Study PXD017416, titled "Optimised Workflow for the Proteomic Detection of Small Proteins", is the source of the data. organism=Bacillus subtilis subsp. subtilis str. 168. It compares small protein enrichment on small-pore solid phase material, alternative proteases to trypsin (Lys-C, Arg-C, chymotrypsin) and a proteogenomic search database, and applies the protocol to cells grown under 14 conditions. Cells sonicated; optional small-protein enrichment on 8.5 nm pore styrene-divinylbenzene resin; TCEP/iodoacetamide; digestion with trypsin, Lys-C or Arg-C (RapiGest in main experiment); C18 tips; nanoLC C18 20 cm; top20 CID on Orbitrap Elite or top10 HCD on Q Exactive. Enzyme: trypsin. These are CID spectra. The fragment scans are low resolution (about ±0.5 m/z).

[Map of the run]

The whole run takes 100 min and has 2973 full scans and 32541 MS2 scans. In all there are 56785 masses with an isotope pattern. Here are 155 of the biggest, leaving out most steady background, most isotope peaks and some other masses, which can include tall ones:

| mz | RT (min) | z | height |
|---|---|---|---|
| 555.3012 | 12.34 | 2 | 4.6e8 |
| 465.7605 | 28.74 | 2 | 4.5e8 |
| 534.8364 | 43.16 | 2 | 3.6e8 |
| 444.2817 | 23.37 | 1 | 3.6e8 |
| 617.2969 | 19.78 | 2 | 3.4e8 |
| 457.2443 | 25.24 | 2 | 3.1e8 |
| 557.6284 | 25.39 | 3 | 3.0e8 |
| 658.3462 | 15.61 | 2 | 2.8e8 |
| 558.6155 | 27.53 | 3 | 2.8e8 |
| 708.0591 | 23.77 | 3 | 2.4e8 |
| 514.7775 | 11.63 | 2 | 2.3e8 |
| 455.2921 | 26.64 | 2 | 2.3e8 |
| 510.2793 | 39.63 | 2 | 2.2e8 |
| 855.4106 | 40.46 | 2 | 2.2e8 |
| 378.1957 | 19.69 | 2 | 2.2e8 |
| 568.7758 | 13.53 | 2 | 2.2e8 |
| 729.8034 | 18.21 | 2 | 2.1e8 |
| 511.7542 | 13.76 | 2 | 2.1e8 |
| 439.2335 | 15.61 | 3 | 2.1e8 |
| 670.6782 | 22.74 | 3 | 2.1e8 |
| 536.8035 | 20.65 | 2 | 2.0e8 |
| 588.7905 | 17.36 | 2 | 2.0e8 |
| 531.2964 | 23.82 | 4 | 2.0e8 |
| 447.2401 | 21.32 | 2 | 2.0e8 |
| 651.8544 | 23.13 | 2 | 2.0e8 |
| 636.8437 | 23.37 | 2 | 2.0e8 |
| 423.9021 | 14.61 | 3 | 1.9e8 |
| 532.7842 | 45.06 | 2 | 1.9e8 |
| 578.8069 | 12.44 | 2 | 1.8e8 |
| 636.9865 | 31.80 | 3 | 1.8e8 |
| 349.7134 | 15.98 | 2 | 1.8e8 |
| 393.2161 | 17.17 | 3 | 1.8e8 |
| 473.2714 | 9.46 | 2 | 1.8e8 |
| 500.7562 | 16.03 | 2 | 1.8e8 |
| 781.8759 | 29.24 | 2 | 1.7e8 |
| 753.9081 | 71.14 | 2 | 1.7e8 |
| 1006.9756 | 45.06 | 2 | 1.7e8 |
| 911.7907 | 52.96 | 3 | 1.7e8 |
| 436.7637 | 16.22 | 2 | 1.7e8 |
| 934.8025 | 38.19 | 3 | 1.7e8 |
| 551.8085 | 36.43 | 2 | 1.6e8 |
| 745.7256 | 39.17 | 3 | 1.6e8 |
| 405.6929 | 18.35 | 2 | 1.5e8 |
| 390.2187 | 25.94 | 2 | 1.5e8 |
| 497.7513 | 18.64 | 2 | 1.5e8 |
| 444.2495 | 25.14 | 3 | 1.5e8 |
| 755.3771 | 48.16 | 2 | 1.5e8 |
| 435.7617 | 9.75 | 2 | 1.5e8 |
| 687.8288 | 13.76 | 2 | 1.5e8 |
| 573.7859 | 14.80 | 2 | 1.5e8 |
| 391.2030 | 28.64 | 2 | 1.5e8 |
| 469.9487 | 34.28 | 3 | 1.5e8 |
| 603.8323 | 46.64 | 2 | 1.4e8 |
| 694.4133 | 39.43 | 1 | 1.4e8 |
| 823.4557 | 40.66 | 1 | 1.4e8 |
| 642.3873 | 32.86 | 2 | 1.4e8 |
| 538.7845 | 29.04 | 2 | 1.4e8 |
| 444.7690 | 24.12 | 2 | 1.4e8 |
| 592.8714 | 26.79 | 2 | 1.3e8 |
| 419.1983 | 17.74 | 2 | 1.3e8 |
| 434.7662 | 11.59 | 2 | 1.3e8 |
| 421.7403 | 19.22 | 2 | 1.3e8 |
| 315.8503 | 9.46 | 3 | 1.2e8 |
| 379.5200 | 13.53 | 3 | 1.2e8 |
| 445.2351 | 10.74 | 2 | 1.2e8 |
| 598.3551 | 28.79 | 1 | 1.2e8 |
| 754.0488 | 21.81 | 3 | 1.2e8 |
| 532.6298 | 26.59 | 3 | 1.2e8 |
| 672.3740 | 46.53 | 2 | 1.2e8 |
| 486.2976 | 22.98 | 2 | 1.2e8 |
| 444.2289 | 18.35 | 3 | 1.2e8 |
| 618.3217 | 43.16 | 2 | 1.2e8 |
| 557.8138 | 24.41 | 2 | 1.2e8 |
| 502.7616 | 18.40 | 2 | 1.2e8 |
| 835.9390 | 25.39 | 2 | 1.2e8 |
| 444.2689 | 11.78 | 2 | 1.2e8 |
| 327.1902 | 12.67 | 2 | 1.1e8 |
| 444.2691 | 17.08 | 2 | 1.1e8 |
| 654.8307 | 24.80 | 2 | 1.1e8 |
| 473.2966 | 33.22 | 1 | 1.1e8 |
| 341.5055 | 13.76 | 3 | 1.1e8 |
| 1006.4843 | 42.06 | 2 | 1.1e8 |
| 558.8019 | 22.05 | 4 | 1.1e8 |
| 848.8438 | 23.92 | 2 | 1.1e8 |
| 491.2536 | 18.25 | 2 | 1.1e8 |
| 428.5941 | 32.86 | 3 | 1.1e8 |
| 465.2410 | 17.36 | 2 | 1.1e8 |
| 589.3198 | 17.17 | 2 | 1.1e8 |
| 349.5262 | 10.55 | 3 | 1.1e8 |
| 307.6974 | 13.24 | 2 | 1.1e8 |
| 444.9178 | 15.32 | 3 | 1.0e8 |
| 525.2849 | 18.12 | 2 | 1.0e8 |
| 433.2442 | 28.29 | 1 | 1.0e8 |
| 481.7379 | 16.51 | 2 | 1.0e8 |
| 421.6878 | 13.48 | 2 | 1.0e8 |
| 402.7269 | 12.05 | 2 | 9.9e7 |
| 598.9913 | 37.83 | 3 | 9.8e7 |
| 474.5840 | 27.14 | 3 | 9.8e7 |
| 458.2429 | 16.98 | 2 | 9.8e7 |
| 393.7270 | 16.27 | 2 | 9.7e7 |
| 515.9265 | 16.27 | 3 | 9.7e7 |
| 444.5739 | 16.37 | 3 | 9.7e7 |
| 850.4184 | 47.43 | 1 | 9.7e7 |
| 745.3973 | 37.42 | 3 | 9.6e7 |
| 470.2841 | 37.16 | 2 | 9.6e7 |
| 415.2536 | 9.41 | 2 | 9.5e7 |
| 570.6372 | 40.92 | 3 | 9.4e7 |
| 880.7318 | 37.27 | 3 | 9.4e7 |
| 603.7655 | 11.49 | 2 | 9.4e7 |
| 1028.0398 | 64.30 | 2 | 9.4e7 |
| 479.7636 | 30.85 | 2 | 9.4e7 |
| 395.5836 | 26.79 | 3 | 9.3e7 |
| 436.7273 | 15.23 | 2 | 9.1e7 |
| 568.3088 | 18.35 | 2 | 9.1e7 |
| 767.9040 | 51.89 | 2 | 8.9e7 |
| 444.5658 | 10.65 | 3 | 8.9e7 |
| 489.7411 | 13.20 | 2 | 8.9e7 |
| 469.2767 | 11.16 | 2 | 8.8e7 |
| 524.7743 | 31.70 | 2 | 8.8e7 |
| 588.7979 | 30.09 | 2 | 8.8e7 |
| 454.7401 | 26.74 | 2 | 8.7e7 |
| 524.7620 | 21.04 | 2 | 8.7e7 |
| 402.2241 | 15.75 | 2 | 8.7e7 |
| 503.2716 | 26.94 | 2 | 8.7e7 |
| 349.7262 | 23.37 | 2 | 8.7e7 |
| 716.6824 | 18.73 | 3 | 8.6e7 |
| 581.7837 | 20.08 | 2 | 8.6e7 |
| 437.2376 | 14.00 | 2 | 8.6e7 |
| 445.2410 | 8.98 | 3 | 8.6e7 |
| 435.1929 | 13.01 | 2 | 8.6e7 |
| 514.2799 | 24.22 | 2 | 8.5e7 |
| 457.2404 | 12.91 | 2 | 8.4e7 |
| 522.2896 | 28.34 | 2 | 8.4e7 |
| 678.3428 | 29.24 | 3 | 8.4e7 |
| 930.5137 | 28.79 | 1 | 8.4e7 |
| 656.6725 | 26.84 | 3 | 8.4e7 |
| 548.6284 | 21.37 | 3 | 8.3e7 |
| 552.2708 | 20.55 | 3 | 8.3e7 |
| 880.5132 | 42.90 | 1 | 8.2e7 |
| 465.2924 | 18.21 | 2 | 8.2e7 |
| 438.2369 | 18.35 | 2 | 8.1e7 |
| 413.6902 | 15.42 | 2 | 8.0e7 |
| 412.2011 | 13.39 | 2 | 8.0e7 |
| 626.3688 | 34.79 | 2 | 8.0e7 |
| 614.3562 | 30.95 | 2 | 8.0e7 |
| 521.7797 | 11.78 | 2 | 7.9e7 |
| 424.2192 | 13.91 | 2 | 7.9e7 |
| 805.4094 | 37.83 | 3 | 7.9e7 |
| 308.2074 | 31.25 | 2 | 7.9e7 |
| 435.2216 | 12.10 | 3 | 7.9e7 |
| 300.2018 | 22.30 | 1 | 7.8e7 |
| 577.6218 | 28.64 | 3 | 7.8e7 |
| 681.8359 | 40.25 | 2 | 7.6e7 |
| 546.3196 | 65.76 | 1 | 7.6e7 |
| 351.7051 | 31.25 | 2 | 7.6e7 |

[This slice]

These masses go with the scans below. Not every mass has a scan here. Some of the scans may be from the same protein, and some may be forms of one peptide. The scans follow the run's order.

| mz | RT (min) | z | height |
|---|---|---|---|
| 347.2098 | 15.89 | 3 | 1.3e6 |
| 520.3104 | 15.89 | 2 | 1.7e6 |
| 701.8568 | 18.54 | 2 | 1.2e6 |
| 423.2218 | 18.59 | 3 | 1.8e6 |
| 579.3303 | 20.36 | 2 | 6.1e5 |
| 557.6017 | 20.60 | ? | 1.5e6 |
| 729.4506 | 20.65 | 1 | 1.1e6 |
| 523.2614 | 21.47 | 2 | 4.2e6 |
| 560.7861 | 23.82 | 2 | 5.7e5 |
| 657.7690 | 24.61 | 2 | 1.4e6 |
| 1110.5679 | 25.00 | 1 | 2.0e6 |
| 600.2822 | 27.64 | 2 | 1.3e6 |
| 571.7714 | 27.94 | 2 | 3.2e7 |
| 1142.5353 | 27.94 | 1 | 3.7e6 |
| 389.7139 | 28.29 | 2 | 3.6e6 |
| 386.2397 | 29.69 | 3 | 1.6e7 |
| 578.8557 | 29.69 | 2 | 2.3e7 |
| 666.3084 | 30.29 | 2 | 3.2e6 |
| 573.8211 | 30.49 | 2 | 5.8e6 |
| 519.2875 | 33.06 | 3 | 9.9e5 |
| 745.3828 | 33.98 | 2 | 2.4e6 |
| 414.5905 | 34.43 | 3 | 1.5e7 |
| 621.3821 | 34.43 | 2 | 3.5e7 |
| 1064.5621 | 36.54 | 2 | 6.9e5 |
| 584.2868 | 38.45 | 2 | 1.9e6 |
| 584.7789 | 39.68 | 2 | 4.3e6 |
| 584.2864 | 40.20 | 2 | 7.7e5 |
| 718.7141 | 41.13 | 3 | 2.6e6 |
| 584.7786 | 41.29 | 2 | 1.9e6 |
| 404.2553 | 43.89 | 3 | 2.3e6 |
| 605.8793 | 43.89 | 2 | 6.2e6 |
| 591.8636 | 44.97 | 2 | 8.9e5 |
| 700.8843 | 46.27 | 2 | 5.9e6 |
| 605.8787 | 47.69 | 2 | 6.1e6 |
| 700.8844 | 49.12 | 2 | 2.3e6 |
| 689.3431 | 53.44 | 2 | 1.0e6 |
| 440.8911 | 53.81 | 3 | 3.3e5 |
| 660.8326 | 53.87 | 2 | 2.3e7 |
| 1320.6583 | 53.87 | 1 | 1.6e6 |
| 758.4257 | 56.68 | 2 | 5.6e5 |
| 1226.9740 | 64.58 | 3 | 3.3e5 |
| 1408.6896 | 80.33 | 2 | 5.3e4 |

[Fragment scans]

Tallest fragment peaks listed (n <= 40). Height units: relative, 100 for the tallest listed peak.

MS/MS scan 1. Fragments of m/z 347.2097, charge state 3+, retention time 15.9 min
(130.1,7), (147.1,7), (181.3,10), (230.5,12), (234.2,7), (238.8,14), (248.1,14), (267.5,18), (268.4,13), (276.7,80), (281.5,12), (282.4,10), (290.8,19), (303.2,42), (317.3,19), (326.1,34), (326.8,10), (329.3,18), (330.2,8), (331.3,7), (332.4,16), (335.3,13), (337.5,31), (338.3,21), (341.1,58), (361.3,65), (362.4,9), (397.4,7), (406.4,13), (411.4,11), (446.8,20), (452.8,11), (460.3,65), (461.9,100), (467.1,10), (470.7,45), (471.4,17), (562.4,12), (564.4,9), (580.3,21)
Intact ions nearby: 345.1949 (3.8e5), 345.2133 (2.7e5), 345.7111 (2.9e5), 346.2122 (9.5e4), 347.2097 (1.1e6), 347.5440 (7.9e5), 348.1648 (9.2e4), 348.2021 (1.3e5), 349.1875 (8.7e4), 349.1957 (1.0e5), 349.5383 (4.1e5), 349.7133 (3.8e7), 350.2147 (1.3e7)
Best hit: VEHTIVITK, confident
Marked peaks:
130.1	y1-NH3
147.1	y1
181.3	y3^2
230.5	y4^2
234.2	b4^2
248.1	y2
290.8	b5^2
337.5	y6^2
361.3	y3
362.4	y3+i
406.4	y7^2
460.3	y4
467.1	b4
470.7	y8^2
580.3	b5

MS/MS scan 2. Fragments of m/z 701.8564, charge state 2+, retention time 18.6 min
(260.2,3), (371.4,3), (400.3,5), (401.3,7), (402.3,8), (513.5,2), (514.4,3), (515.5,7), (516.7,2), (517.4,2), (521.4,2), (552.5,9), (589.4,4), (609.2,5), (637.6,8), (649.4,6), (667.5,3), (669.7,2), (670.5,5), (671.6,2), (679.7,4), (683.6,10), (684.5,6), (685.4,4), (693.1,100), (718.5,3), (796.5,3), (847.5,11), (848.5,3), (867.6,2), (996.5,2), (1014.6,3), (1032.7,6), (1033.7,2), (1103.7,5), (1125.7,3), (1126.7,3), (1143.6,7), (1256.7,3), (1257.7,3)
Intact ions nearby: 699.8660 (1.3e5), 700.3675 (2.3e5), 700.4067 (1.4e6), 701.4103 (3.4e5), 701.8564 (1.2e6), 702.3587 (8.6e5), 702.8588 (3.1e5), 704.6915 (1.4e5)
Best hit: EGIAK[Carbamidomethyl]EEAEELK, possible; or EGIAKE[Carbamidomethyl]EAEELK, unlikely
Localization is not certain.
Marked peaks (top candidate):
260.2	y2
552.5	y9^2
589.4	y5
637.6	y11^2
667.5	b6-H2O
685.4	b6
693.1	precursor-H2O^2
718.5	y6
796.5	b7-H2O
847.5	y7
848.5	y7+i
867.6	b8-H2O
996.5	b9-H2O
1032.7	y8
1033.7	y8+i
1103.7	y9
1125.7	b10-H2O
1143.6	b10

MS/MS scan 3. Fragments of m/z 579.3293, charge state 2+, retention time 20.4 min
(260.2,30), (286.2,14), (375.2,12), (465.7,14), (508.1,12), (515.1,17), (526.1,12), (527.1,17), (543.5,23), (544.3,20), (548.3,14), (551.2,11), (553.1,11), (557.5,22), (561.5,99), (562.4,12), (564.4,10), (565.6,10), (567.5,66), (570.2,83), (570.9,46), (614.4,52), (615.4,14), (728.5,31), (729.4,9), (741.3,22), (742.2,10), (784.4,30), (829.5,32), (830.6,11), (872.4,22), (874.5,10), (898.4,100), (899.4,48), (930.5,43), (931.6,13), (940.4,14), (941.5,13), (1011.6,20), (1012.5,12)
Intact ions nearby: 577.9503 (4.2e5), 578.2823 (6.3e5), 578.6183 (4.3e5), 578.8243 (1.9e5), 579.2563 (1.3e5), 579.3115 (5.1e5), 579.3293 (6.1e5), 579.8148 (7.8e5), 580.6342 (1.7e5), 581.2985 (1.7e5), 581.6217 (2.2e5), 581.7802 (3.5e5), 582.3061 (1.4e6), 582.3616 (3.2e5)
Best hit: AGVTTNPSLVAK, confident
Marked peaks:
570.2	precursor-H2O^2
614.4	y6
615.4	y6+i
728.5	y7
729.4	y7+i
829.5	y8
830.6	y8+i
930.5	y9
931.6	y9+i
1011.6	b11
1012.5	b11+i

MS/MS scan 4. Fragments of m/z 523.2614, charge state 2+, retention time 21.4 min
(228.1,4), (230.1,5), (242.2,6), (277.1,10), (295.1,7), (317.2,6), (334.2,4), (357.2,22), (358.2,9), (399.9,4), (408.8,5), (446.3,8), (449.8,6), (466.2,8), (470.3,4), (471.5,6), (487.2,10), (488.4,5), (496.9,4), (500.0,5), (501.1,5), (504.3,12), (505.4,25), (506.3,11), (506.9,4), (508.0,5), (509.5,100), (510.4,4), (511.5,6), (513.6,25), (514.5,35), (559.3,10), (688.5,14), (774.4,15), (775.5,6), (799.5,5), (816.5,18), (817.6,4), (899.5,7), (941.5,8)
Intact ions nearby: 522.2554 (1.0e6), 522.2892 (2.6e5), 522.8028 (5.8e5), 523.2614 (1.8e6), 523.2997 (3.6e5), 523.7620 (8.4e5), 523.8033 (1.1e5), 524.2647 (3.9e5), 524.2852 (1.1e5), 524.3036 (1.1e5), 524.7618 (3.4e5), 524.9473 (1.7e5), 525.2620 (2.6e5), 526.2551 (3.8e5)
Best hit: NDQELEGLK, confident
Marked peaks:
230.1	b2
242.2	y2-H2O
317.2	y3
358.2	b3
408.8	y7^2
446.3	y4
466.2	y8^2
487.2	b4
514.5	precursor-H2O^2
559.3	y5
688.5	y6
799.5	y7-NH3
816.5	y7
817.6	y7+i
899.5	b8

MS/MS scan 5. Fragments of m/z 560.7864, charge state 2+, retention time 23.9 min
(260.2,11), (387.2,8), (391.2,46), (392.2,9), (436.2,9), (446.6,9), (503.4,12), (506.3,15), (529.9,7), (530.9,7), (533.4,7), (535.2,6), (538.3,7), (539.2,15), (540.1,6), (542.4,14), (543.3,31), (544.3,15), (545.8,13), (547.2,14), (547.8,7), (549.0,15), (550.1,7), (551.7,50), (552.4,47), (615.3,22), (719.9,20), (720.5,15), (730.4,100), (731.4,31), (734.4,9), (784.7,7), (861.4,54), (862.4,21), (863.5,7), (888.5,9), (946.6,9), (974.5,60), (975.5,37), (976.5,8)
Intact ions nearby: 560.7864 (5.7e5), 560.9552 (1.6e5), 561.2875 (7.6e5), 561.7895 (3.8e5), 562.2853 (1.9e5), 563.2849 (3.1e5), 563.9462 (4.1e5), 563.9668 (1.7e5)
Best hit: RTEVEDMLK, confident
Marked peaks:
260.2	y2
387.2	b3
391.2	y3
392.2	y3+i
506.3	y4
551.7	precursor-H2O^2
615.3	b5
730.4	b6
731.4	b6+i
734.4	y6
861.4	b7
862.4	b7+i
946.6	y8-H2O or a8
974.5	b8
975.5	b8+i

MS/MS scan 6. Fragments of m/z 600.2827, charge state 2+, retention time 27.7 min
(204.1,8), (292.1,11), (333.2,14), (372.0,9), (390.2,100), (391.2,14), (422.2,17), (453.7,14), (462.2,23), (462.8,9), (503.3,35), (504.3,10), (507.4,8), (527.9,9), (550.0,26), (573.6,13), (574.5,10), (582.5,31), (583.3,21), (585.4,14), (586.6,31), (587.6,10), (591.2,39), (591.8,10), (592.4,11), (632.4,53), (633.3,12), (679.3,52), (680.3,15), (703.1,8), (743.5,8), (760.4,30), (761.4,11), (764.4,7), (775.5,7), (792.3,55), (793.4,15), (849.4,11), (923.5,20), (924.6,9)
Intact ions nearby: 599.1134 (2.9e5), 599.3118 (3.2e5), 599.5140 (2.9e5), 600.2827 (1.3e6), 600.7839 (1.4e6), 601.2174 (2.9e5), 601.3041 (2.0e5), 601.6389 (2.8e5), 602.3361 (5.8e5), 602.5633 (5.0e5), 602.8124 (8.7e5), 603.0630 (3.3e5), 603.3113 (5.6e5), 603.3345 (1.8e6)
Best hit: EFYQEIGE[Carbamidomethyl]K, likely; or EFYQEIGEK[Carbamidomethyl], unlikely
Localization is not certain.
Marked peaks (top candidate):
333.2	y2
390.2	y3
391.2	y3+i
422.2	b3-H2O
462.2	y7^2
503.3	y4
504.3	y4+i
591.2	precursor-H2O^2
632.4	y5
633.3	y5+i
679.3	b5-H2O
680.3	b5-H2O+i
743.5	y6-NH3
760.4	y6
761.4	y6+i
792.3	b6-H2O
849.4	b7-H2O
923.5	y7
924.6	y7+i

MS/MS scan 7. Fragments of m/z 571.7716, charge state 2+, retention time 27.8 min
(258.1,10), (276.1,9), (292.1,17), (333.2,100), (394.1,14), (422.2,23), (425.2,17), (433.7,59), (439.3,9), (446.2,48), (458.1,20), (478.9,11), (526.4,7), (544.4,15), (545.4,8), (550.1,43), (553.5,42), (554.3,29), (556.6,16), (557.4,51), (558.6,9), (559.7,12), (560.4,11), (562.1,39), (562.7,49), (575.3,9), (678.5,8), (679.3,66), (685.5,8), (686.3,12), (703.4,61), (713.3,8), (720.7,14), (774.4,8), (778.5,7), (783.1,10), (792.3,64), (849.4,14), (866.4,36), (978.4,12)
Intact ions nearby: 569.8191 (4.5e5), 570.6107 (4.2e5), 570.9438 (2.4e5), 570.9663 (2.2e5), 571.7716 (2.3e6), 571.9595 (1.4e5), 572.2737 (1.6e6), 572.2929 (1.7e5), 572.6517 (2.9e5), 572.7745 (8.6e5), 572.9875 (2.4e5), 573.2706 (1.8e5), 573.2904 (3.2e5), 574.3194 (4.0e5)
Best hit: EFYQEIGEK, confident
Marked peaks:
258.1	y2-H2O
276.1	y2
333.2	y3
422.2	b3-H2O
433.7	y7^2
446.2	y4
562.7	precursor-H2O^2
575.3	y5
679.3	b5-H2O
685.5	y6-H2O
686.3	y6-NH3
703.4	y6
792.3	b6-H2O
849.4	b7-H2O or y7-NH3
866.4	y7
978.4	b8-H2O

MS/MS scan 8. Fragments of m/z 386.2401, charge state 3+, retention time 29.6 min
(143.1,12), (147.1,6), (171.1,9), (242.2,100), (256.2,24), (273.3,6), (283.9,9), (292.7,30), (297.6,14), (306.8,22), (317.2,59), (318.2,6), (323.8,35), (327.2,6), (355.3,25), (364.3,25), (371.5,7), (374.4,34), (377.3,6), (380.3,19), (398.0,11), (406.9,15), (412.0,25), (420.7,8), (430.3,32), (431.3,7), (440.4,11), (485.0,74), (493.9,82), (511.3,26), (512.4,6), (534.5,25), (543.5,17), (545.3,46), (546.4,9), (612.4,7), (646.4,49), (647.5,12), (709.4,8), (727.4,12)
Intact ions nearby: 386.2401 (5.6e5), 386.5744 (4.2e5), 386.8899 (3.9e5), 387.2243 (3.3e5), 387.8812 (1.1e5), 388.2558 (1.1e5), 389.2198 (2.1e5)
Best hit: AVRALTDLGIK, confident
Marked peaks:
143.1	a2
147.1	y1
171.1	b2
242.2	y2-H2O
256.2	b5^2
273.3	y5^2
306.8	b6^2
317.2	y3
323.8	y6^2
327.2	b3
355.3	b7-H2O^2
364.3	b7^2
371.5	y7-H2O^2
406.9	y8-H2O^2
412.0	b8-H2O^2
420.7	b8^2
430.3	y4
431.3	y4+i
440.4	b9-H2O^2
493.9	y9^2
511.3	b5
512.4	b5+i
534.5	y10-H2O^2
543.5	y10^2
545.3	y5
546.4	y5+i
612.4	b6
646.4	y6
647.5	y6+i
709.4	b7-H2O
727.4	b7

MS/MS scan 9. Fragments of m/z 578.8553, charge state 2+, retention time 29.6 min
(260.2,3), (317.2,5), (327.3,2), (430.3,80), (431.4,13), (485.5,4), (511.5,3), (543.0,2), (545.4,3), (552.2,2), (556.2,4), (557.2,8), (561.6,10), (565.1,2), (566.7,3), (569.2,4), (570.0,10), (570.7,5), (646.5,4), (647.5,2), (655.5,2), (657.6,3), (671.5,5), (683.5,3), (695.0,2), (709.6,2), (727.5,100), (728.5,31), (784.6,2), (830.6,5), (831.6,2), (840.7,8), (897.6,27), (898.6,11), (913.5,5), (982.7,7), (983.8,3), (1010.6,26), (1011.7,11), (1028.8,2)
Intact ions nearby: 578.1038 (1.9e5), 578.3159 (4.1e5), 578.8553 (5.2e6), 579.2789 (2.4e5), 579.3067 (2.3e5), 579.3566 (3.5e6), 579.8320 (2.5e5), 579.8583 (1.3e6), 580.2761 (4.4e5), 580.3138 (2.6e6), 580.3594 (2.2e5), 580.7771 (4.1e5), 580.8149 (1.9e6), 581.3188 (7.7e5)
The same neutral mass as scan 8, at another charge and at about the same time. The peaks in common include scan 8's b3, b5, b7, y3, y4, y5 and y6.
Best hit: AVRALTDLGIK, confident
Marked peaks:
260.2	y2
317.2	y3
327.3	b3
430.3	y4
431.4	y4+i
511.5	b5
545.4	y5
570.0	precursor-H2O^2
646.5	y6
709.6	b7-H2O
727.5	b7
728.5	b7+i
830.6	y8
831.6	y8+i
840.7	b8
897.6	b9
898.6	b9+i
982.7	a10
1010.6	b10
1011.7	b10+i

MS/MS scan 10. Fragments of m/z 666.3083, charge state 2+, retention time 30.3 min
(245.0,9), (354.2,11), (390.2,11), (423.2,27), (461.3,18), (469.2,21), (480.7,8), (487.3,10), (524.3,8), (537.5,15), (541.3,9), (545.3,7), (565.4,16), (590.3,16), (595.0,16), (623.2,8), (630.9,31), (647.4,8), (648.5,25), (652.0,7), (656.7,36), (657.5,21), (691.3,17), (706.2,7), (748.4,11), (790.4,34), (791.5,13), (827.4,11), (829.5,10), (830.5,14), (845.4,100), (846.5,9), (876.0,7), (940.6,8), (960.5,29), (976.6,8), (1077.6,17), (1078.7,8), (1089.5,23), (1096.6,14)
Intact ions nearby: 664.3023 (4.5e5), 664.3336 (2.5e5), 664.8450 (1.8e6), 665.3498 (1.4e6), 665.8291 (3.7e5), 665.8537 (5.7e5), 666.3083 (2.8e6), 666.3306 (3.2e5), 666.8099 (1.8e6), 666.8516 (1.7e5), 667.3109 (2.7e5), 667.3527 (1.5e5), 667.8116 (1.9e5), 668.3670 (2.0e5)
Best hit: ELEDPSAEAGWK, confident
Marked peaks:
354.2	b3-H2O
390.2	y3
423.2	y8^2
461.3	y4
469.2	b4-H2O
480.7	y9^2
487.3	b4
545.3	y10^2
590.3	y5
748.4	y7
827.4	y8-H2O
845.4	y8
846.5	y8+i
960.5	y9
1089.5	y10

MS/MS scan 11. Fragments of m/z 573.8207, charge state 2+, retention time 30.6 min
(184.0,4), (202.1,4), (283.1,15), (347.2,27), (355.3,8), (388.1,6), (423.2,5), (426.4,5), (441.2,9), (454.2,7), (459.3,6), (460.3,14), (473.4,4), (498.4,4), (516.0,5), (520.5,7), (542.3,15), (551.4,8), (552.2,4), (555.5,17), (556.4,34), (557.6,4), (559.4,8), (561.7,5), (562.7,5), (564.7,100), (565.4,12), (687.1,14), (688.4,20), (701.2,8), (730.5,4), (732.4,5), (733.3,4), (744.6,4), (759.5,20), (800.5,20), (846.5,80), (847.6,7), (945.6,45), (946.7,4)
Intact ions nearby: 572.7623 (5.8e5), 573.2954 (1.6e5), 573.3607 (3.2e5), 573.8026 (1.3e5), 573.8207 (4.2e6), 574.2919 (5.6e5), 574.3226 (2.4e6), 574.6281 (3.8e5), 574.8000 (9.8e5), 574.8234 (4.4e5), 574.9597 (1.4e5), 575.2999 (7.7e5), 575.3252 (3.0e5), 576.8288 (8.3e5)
Best hit: [Carbamidomethyl]-GSVSAEVISLK, likely
Marked peaks:
184.0	b2-H2O
202.1	b2
283.1	b3-H2O
347.2	y3
388.1	b4
441.2	b5-H2O
459.3	b5
460.3	y4
473.4	y9^2
542.3	y5-NH3
559.4	y5
564.7	precursor-H2O^2
687.1	b7
688.4	y6
759.5	y7
800.5	b8
846.5	y8
847.6	y8+i
945.6	y9
946.7	y9+i

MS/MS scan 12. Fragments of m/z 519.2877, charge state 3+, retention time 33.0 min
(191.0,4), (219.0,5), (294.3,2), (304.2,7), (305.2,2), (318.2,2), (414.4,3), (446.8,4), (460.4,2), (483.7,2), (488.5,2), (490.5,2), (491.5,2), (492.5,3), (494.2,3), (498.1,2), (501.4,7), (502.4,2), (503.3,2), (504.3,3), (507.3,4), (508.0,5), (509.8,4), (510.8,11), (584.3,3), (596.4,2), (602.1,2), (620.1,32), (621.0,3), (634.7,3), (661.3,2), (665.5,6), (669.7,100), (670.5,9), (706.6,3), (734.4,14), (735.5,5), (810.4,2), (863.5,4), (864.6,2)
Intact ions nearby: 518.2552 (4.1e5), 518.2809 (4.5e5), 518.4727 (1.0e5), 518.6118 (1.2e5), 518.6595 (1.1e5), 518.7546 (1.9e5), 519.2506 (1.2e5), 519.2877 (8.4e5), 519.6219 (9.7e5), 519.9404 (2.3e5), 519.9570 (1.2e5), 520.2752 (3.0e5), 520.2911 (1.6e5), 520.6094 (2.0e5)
Best hit: SMVAQVEHTIVITK, probable
Marked peaks:
191.0	a2
219.0	b2
318.2	b3
460.4	y4
492.5	b9^2
584.3	y10^2
620.1	y11^2
669.7	y12^2
734.4	y13^2

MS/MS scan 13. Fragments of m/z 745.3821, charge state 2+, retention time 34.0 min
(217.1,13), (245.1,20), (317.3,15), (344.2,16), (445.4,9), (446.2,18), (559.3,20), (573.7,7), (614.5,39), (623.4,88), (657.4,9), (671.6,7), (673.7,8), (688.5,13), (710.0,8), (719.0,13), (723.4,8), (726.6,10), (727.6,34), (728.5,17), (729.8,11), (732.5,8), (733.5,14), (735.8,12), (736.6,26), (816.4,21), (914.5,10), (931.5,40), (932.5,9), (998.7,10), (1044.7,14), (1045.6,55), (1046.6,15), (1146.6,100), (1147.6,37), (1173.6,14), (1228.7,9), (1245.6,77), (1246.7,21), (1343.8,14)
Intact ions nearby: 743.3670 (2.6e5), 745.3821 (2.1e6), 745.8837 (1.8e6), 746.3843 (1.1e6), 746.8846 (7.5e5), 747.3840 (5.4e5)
Compared with scan 4, this peptide measures about 444.24 Da heavier. Shared peaks include scan 4's y3, y4, y6 and y7. Moved by the same mass: scan 4's b8 to 1343.8 (b12 here).
Best hit: MIVTNDQELEGLK, confident
Marked peaks:
217.1	a2
245.1	b2
317.3	y3
344.2	b3
445.4	b4
446.2	y4
559.3	b5 or y5
573.7	y10^2
614.5	y11-H2O^2
623.4	y11^2
657.4	b6-NH3
688.5	y6
736.6	precursor-H2O^2
816.4	y7
914.5	y8-NH3 or b8-NH3
931.5	y8
932.5	y8+i
1044.7	b9
1045.6	y9
1046.6	y9+i
1146.6	y10
1147.6	y10+i
1173.6	b10
1228.7	y11-NH3
1245.6	y11
1246.7	y11+i
1343.8	b12

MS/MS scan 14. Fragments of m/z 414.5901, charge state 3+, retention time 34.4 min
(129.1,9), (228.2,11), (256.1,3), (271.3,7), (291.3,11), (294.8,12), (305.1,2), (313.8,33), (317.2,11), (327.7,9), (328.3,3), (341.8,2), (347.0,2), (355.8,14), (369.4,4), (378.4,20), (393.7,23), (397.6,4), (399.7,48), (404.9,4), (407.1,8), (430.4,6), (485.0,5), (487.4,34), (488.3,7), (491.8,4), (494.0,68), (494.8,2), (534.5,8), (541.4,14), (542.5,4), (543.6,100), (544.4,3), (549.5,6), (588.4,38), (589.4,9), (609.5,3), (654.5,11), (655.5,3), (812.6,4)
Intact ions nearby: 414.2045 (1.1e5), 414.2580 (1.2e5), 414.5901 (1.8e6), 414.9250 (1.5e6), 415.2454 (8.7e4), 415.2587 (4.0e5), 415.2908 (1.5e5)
Best hit: [Carbamidomethyl]-VVREITGLGLK, probable
Marked peaks:
228.2	a2
256.1	b2
271.3	b4^2
294.8	y6^2
317.2	y3
327.7	b5^2
369.4	b6-H2O^2
378.4	b6^2
430.4	y4
485.0	y9-H2O^2
487.4	y5
488.3	y5+i
491.8	b9^2
494.0	y9^2
534.5	y10-H2O^2
541.4	b4
542.5	b4+i
543.6	y10^2
588.4	y6
589.4	y6+i
654.5	b5
655.5	b5+i

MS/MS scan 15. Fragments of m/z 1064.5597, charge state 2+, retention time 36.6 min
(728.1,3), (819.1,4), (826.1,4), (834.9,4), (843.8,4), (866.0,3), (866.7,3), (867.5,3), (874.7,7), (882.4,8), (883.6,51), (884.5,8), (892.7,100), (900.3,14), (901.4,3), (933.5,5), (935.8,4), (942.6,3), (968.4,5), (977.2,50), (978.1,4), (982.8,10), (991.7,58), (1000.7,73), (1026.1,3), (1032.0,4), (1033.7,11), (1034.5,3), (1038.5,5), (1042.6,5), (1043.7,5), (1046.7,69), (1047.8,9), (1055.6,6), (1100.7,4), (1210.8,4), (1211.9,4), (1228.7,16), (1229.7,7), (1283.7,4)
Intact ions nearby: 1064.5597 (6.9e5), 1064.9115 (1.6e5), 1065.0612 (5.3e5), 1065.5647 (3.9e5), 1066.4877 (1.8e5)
Best hit: EANVSFHDRLREITDVVK, likely
Marked peaks:
882.4	b8-H2O
892.7	b15^2
900.3	b8
901.4	b8+i
991.7	b17^2
1038.5	b9-H2O
1210.8	y10-H2O
1211.9	y10-H2O+i
1228.7	y10
1229.7	y10+i

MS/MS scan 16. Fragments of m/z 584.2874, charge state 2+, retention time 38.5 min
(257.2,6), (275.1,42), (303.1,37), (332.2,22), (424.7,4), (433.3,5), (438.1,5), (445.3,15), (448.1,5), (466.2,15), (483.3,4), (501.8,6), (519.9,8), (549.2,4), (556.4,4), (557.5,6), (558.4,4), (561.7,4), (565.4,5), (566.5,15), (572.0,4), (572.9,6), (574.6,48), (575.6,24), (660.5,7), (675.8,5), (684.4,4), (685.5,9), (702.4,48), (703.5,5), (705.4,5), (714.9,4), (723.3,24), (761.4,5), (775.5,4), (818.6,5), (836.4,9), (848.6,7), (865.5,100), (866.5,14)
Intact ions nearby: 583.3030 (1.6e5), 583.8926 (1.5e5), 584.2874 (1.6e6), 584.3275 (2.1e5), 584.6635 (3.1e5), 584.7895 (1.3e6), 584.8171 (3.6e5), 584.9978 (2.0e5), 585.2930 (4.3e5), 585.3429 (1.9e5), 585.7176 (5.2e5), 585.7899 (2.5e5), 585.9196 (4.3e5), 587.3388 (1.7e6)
Best hit: [Delta:H(2)C(2)]-EFYQEIGQK, probable
Marked peaks:
257.2	y2-H2O
275.1	a2 or y2
303.1	b2
332.2	y3
433.3	y7^2
445.3	y4
466.2	b3
556.4	y5-H2O
684.4	y6-H2O
685.5	y6-NH3
702.4	y6
703.5	y6+i
705.4	b5-H2O
723.3	b5
836.4	b6
865.5	y7
866.5	y7+i

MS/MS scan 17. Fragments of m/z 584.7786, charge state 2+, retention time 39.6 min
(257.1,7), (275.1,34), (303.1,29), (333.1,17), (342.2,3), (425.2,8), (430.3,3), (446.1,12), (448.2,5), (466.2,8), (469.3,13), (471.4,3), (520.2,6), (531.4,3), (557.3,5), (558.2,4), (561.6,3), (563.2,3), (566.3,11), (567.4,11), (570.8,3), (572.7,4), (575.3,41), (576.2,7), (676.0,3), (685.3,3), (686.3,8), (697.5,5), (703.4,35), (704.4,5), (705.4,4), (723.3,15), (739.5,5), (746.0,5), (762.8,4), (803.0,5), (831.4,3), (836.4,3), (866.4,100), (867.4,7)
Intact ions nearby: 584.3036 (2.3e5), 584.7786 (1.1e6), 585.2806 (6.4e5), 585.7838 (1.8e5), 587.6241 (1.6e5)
Relative to scan 7, the neutral mass is about 26.01 Da heavier. Recurring here: scan 7's y3, y4, y5, y6 and y7.
Best hit: [Delta:H(2)C(2)]-EFYQEIGEK, likely
Marked peaks:
275.1	a2
303.1	b2
333.1	y3
446.1	y4
448.2	b3-H2O
466.2	b3
557.3	y5-H2O
566.3	a4
575.3	y5
685.3	y6-H2O
686.3	y6-NH3
703.4	y6
704.4	y6+i
723.3	b5
836.4	b6
866.4	y7
867.4	y7+i

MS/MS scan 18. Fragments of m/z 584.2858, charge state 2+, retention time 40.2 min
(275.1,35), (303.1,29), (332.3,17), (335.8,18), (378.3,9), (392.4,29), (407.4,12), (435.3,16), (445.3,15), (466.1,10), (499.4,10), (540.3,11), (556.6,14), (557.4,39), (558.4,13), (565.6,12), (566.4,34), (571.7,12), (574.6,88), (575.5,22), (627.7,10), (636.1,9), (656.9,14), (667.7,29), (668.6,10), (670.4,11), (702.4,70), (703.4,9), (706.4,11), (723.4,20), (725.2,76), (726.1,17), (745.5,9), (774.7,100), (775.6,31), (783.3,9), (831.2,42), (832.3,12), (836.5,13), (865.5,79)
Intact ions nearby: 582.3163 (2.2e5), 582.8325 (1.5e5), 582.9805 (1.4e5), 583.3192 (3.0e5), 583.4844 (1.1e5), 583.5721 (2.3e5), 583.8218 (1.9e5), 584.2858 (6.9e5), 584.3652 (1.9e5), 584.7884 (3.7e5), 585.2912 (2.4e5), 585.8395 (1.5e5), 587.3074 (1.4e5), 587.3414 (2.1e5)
The same precursor as scan 16, but 2 min later. Shared peaks include scan 16's b2, b5, b6, y3, y4, y6 and y7.
Best hit: [Delta:H(2)C(2)]-EFYQEIGQK, likely
Marked peaks:
275.1	a2 or y2
303.1	b2
332.3	y3
445.3	y4
702.4	y6
703.4	y6+i
706.4	b5-NH3
723.4	b5
836.5	b6
865.5	y7

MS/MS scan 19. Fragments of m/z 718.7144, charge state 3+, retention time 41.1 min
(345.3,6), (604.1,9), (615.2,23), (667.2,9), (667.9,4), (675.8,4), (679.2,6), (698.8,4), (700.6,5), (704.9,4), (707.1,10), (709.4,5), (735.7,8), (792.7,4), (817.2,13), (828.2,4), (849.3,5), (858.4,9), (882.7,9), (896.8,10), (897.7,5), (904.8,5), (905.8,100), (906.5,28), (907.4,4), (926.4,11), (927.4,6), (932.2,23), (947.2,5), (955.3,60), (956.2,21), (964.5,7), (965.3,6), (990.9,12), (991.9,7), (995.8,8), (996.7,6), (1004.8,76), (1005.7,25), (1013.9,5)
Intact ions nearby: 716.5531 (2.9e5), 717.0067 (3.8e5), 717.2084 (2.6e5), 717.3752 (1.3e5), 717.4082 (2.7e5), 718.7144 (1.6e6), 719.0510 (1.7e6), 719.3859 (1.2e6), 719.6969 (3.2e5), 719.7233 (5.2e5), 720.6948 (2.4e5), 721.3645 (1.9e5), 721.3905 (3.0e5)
Best hit: [Delta:H(2)C(2)]-EANVSFHDRLREITDVVK, unlikely
Marked peaks:
345.3	y3
604.1	b15^3
615.2	y10^2
667.2	y17^3 or b11-H2O^2
858.4	y14^2
896.8	b15-H2O^2 or b15-NH3^2
905.8	b15^2
926.4	b8
927.4	b8+i
955.3	b16^2
964.5	y16^2
1004.8	b17^2

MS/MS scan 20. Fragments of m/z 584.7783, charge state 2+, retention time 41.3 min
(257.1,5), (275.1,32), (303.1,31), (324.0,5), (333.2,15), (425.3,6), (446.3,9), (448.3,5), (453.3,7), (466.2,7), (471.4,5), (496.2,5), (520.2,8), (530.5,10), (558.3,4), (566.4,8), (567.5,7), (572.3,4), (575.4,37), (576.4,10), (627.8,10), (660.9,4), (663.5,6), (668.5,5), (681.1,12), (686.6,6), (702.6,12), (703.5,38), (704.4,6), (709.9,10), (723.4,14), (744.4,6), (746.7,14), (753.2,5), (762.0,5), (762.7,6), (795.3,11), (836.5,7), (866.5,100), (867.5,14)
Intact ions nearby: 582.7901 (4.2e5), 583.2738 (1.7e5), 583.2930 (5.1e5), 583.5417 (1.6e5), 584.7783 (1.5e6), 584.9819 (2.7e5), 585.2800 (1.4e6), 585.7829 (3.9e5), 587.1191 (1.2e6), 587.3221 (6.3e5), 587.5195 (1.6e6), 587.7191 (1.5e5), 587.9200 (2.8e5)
Relative to scan 7, the neutral mass is about 26.01 Da heavier. Recurring here: that scan's y3, y4, y5, y6 and y7.
Best hit: [Delta:H(2)C(2)]-EFYQEIGEK, likely
Marked peaks:
275.1	a2
303.1	b2
333.2	y3
446.3	y4
448.3	b3-H2O
466.2	b3
558.3	y5-NH3
566.4	a4
575.4	y5
703.5	y6
704.4	y6+i
723.4	b5
836.5	b6
866.5	y7
867.5	y7+i

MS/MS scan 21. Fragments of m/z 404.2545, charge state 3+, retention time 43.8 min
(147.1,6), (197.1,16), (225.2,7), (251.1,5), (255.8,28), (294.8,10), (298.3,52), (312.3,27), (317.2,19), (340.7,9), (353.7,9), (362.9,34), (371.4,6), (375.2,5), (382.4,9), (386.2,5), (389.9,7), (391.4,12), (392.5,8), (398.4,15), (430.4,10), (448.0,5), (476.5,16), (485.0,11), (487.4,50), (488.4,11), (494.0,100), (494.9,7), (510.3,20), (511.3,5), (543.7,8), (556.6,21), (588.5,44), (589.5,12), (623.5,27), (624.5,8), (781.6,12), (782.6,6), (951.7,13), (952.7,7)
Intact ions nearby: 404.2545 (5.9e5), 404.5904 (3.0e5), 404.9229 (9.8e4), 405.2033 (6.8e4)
Relative to scan 14, this peptide measures about 31.01 Da lighter. The peaks in common include scan 14's y3, y4, y5, y6, y6^2, y9^2 and y10^2. Shifted by that mass, divided by the ion's charge: scan 14's b2 to 225.2, b4 to 510.3, b4^2 to 255.8, b5 to 623.5, b5^2 to 312.3.
Best hit: [Delta:H(2)C(2)]-VVREITGLGLK, likely
Marked peaks:
147.1	y1
197.1	a2
225.2	b2
255.8	b4^2
294.8	y6^2
312.3	b5^2
317.2	y3
353.7	b6-H2O^2
362.9	b6^2 or y10^3
382.4	b7-H2O^2
391.4	b7^2
398.4	precursor-H2O^3
430.4	y4
448.0	b8^2
476.5	b9^2
485.0	y9-H2O^2
487.4	y5
488.4	y5+i
494.0	y9^2
510.3	b4
511.3	b4+i
543.7	y10^2
588.5	y6
589.5	y6+i
623.5	b5
624.5	b5+i
781.6	b7
782.6	b7+i
951.7	b9
952.7	b9+i

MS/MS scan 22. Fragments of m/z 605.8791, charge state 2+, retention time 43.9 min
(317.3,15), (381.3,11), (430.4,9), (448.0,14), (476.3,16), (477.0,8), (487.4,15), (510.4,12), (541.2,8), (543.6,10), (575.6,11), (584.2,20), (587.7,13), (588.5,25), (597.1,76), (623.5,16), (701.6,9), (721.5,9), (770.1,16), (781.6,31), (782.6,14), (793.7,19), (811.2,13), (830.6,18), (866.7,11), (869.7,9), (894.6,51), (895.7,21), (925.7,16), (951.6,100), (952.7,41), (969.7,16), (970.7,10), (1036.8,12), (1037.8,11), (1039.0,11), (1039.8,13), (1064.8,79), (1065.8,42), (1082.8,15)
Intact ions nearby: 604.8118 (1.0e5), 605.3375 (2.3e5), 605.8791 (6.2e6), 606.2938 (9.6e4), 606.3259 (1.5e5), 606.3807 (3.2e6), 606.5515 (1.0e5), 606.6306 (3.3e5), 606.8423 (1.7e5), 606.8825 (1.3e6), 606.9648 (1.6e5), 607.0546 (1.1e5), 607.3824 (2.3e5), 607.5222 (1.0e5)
Against scan 14, this peptide measures about 31.00 Da lighter. The peaks in common include that scan's y3, y4, y5, y6 and y10^2. Moved by the same mass, divided by the ion's charge: that scan's b4 to 510.4, b5 to 623.5, b9^2 to 476.3.
Best hit: [Delta:H(2)C(2)]-VVREITGLGLK, probable
Marked peaks:
317.3	y3
381.3	b3
430.4	y4
448.0	b8^2
476.3	b9^2
487.4	y5
510.4	b4
543.6	y10^2
588.5	y6
597.1	precursor-H2O^2
623.5	b5
701.6	y7
781.6	b7
782.6	b7+i
830.6	y8
866.7	a8
894.6	b8
895.7	b8+i
951.6	b9
952.7	b9+i
969.7	y9-NH3
970.7	y9-NH3+i
1064.8	b10
1065.8	b10+i

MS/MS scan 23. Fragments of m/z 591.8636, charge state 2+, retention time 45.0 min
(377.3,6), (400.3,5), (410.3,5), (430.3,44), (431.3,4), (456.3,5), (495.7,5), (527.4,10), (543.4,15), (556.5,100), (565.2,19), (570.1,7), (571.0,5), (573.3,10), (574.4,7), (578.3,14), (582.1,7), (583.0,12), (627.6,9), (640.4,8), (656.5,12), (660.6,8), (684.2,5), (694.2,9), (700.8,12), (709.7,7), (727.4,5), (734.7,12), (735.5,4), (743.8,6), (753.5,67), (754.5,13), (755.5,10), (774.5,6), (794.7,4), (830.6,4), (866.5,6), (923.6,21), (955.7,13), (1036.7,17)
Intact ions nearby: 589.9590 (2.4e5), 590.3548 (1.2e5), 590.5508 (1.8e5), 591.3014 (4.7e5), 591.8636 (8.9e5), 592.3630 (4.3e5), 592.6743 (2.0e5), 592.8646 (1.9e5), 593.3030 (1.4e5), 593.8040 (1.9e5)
Against scan 8, this peptide measures about 26.01 Da heavier. Recurring here: scan 8's y4 and y10^2. Moved by the same mass: that scan's b7 to 753.5.
Best hit: [Delta:H(2)C(2)]-AVRALTDLGIK, likely
Marked peaks:
430.3	y4
431.3	y4+i
527.4	y5-H2O
543.4	y10^2
583.0	precursor-H2O^2
753.5	b7
754.5	b7+i
830.6	y8
866.5	b8
923.6	b9
1036.7	b10

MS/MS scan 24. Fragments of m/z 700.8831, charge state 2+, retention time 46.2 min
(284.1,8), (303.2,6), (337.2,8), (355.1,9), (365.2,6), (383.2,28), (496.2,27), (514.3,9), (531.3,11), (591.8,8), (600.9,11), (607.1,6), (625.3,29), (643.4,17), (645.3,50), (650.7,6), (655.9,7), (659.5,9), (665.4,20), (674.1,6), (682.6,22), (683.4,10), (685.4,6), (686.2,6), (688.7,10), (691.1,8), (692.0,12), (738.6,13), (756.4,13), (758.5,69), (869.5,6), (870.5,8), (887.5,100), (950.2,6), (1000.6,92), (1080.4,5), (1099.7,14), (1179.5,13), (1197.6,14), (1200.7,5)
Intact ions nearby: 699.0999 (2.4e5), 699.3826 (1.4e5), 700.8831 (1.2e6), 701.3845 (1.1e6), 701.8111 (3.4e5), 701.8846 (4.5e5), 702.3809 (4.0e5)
Best hit: no peptide assigned

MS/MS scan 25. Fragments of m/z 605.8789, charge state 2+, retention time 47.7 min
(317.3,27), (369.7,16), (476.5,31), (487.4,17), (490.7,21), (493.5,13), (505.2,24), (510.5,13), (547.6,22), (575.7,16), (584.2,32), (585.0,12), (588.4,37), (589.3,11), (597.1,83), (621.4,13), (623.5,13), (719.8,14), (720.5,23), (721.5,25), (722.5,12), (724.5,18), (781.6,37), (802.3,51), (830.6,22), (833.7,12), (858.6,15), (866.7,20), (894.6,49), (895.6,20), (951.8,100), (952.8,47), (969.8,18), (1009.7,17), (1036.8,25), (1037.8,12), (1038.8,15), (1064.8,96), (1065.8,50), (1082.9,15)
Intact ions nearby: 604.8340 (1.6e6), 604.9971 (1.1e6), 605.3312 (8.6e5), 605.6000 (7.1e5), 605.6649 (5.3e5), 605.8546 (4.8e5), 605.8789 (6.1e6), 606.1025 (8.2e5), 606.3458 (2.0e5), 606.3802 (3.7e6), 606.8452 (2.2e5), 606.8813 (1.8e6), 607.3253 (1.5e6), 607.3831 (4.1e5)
The same precursor as scan 22, but 4 min later. Shared peaks include that scan's b8, b9, b9^2, b10, y3, y5, y6 and y8.
Best hit: [Delta:H(2)C(2)]-VVREITGLGLK, likely
Marked peaks:
317.3	y3
476.5	b9^2
487.4	y5
510.5	b4
588.4	y6
589.3	y6+i
597.1	precursor-H2O^2
623.5	b5
724.5	b6
781.6	b7
830.6	y8
894.6	b8
895.6	b8+i
951.8	b9
952.8	b9+i
1064.8	b10
1065.8	b10+i

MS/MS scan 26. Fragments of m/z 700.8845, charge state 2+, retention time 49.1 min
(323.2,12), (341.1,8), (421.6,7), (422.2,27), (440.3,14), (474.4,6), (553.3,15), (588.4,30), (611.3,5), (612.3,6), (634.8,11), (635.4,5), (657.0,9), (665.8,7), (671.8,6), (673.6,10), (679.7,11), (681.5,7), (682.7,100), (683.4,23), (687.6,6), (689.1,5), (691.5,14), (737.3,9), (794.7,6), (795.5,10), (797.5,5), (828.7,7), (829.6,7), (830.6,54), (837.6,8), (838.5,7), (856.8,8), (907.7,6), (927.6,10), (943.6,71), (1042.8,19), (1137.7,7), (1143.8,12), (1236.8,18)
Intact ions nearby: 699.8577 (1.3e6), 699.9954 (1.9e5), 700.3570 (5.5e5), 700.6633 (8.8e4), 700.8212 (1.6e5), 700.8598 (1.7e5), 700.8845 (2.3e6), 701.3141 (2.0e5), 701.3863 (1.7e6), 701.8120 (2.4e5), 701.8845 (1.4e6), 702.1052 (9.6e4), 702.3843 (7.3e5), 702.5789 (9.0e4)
Best hit: E[Carbamidomethyl]ATVLELNDLVK, possible; or [Carbamidomethyl]-EATVLELNDLVK, unlikely
Localization is not certain.
Marked peaks (top candidate):
440.3	b4-H2O
474.4	y4
553.3	b5-H2O
588.4	y5
795.5	b7-H2O
830.6	y7
927.6	b8
943.6	y8
1042.8	y9
1137.7	b10-H2O
1143.8	y10
1236.8	b11-H2O

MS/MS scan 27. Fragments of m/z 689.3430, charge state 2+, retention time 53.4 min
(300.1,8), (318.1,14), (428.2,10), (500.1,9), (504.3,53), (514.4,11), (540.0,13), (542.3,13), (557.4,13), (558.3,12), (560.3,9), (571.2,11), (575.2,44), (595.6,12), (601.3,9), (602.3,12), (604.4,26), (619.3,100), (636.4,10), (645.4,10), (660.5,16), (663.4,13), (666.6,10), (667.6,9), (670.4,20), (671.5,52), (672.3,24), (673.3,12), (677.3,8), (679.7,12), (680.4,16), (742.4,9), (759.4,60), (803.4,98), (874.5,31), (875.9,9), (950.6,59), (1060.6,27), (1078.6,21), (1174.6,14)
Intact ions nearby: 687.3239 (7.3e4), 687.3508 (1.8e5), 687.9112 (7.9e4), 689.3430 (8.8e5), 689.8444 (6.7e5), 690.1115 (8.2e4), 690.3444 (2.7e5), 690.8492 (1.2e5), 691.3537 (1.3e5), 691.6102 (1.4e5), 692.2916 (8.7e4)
Best hit: no confident match

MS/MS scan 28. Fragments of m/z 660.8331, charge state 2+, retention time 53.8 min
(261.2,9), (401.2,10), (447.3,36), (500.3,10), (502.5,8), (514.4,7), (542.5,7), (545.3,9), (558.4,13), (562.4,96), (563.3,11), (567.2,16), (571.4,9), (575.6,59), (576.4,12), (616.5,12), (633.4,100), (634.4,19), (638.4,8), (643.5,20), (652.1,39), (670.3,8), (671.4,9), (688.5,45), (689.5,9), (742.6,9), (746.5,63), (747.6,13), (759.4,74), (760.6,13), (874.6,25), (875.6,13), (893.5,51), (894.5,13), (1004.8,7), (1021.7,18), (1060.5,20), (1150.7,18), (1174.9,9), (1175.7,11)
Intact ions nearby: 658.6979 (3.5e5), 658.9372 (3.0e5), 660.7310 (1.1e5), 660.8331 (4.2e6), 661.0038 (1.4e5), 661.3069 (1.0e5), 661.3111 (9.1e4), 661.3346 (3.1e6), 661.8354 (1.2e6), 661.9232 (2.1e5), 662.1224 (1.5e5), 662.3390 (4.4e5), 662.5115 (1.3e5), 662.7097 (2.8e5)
Best hit: GIEQFLADWNK, confident
Marked peaks:
261.2	y2
447.3	y3
502.5	y8-H2O^2
545.3	y4-NH3
558.4	b5-NH3
562.4	y4
563.3	y4+i
575.6	b5
576.4	b5+i
633.4	y5
634.4	y5+i
652.1	precursor-H2O^2
670.3	b6-H2O
671.4	b6-NH3
688.5	b6
689.5	b6+i
742.6	b7-NH3
746.5	y6
747.6	y6+i
759.4	b7
760.6	b7+i
874.6	b8
875.6	b8+i
893.5	y7
894.5	y7+i
1004.8	y8-NH3
1021.7	y8
1060.5	b9
1150.7	y9
1174.9	b10

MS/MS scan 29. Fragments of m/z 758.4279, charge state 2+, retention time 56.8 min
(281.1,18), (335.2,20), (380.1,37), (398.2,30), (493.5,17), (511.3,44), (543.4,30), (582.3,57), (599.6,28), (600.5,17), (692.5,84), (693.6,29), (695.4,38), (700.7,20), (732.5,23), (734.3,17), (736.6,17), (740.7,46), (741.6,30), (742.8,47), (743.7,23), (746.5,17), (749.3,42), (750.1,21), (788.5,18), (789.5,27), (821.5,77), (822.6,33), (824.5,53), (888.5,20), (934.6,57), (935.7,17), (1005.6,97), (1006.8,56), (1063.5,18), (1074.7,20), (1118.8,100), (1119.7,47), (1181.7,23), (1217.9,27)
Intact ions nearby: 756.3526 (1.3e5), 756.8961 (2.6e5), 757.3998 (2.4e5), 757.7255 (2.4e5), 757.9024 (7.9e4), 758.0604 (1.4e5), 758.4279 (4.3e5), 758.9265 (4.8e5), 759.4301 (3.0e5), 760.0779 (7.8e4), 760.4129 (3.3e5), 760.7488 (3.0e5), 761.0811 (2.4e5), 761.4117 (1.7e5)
Best hit: [Delta:H(2)C(2)]-NGTVIALEPFISTK, probable
Marked peaks:
281.1	b3-H2O
335.2	y3
398.2	b4
511.3	b5
582.3	b6
692.5	y6
693.6	y6+i
695.4	b7
749.3	precursor-H2O^2
821.5	y7
822.6	y7+i
824.5	b8
934.6	y8
935.7	y8+i
1005.6	y9
1006.8	y9+i
1118.8	y10
1119.7	y10+i
1181.7	b11
1217.9	y11

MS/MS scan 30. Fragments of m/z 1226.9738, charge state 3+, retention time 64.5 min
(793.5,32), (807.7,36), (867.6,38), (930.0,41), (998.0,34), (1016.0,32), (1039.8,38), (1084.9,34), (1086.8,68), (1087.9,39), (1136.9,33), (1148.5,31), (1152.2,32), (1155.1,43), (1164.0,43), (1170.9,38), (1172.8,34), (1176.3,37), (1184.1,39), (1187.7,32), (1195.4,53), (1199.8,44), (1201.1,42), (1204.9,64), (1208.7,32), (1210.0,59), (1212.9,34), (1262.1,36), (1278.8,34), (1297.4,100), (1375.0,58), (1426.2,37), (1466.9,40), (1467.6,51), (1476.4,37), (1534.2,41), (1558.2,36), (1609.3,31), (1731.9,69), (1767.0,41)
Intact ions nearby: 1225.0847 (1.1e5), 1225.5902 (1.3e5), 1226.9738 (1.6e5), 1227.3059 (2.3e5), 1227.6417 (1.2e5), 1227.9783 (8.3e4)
Best hit: no reliable match

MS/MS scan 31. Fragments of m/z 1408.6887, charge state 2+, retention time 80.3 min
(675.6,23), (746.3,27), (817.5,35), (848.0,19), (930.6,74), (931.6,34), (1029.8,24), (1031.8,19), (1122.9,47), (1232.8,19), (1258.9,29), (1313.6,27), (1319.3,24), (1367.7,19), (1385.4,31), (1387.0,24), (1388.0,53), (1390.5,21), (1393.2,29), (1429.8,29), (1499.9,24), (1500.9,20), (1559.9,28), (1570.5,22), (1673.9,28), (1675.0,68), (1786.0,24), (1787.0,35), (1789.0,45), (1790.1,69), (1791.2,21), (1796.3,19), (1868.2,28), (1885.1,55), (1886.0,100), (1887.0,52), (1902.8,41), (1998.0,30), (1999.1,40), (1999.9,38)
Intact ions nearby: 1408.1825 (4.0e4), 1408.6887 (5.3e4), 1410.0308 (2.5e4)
Best hit: unknown

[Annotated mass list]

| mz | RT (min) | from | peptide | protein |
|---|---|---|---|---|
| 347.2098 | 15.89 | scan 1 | VEHTIVITK | mapB |
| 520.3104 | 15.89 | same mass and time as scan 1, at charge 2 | VEHTIVITK | mapB |
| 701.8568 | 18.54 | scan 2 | EGIAK[Carbamidomethyl]EEAEELK (uncertain) | rplL, if the peptide is right |
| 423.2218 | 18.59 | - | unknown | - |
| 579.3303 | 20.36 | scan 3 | AGVTTNPSLVAK | tal |
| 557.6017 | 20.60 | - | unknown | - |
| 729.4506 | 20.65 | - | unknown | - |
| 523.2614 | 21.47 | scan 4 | NDQELEGLK | mapB |
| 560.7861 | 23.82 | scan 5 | RTEVEDMLK | wprA |
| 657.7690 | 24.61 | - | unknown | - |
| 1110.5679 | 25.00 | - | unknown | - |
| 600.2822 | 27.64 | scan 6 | EFYQEIGE[Carbamidomethyl]K (uncertain) | gsiB, if the peptide is right |
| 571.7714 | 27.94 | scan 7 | EFYQEIGEK | gsiB |
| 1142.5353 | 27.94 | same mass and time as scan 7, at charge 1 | EFYQEIGEK | gsiB |
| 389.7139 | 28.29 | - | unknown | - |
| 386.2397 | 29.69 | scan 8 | AVRALTDLGIK | tal |
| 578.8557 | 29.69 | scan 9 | AVRALTDLGIK | tal |
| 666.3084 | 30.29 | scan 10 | ELEDPSAEAGWK | spoIIB |
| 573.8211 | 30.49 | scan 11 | [Carbamidomethyl]-GSVSAEVISLK (uncertain) | tal, if the peptide is right |
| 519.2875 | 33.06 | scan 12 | SMVAQVEHTIVITK | mapB |
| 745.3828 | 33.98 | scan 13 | MIVTNDQELEGLK | mapB |
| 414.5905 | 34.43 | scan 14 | [Carbamidomethyl]-VVREITGLGLK | rplL |
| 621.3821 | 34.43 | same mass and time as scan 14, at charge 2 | [Carbamidomethyl]-VVREITGLGLK | rplL |
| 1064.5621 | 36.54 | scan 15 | EANVSFHDRLREITDVVK (uncertain) | tal, if the peptide is right |
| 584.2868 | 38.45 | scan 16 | [Delta:H(2)C(2)]-EFYQEIGQK | gsiB |
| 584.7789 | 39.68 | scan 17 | [Delta:H(2)C(2)]-EFYQEIGEK (uncertain) | gsiB, if the peptide is right |
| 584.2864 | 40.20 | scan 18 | [Delta:H(2)C(2)]-EFYQEIGQK (uncertain) | gsiB, if the peptide is right |
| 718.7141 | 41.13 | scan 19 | [Delta:H(2)C(2)]-EANVSFHDRLREITDVVK (only a guess) | tal, if the peptide is right |
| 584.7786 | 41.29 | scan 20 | [Delta:H(2)C(2)]-EFYQEIGEK (uncertain) | gsiB, if the peptide is right |
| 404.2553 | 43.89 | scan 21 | [Delta:H(2)C(2)]-VVREITGLGLK (uncertain) | rplL, if the peptide is right |
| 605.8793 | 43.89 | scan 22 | [Delta:H(2)C(2)]-VVREITGLGLK | rplL |
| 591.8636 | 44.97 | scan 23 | [Delta:H(2)C(2)]-AVRALTDLGIK (uncertain) | tal, if the peptide is right |
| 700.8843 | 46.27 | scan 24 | unknown | - |
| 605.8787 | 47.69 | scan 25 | [Delta:H(2)C(2)]-VVREITGLGLK (uncertain) | rplL, if the peptide is right |
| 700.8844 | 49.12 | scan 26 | E[Carbamidomethyl]ATVLELNDLVK (only a guess) | rplL, if the peptide is right |
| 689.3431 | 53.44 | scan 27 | unknown | - |
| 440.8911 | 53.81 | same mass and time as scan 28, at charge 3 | GIEQFLADWNK | tal |
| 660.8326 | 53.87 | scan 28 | GIEQFLADWNK | tal |
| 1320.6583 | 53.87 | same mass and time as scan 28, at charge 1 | GIEQFLADWNK | tal |
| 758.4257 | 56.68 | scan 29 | [Delta:H(2)C(2)]-NGTVIALEPFISTK | mapB |
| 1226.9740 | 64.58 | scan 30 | unknown | - |
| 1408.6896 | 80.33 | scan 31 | unknown | - |

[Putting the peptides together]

- Scans 1, 4, 12, 13 and 29: 5 peptides of Methionine aminopeptidase 2 (mapB, O34484). These scans cover residues 1-13, 195-208 and 227-240 of its 249 residues.
- Scans 3, 8, 9 and 28: 3 peptides of Transaldolase (tal, P19669). These scans cover residues 23-34, 94-104 and 202-212 of its 212 residues. Scans 11, 15, 19 and 23 may belong here too.
- Scans 7 and 16: 2 peptides of Glucose starvation-inducible protein B (gsiB, P26907). These scans cover residues 27-35 and 47-55 of its 123 residues. Scans 6, 17, 18 and 20 may belong here too.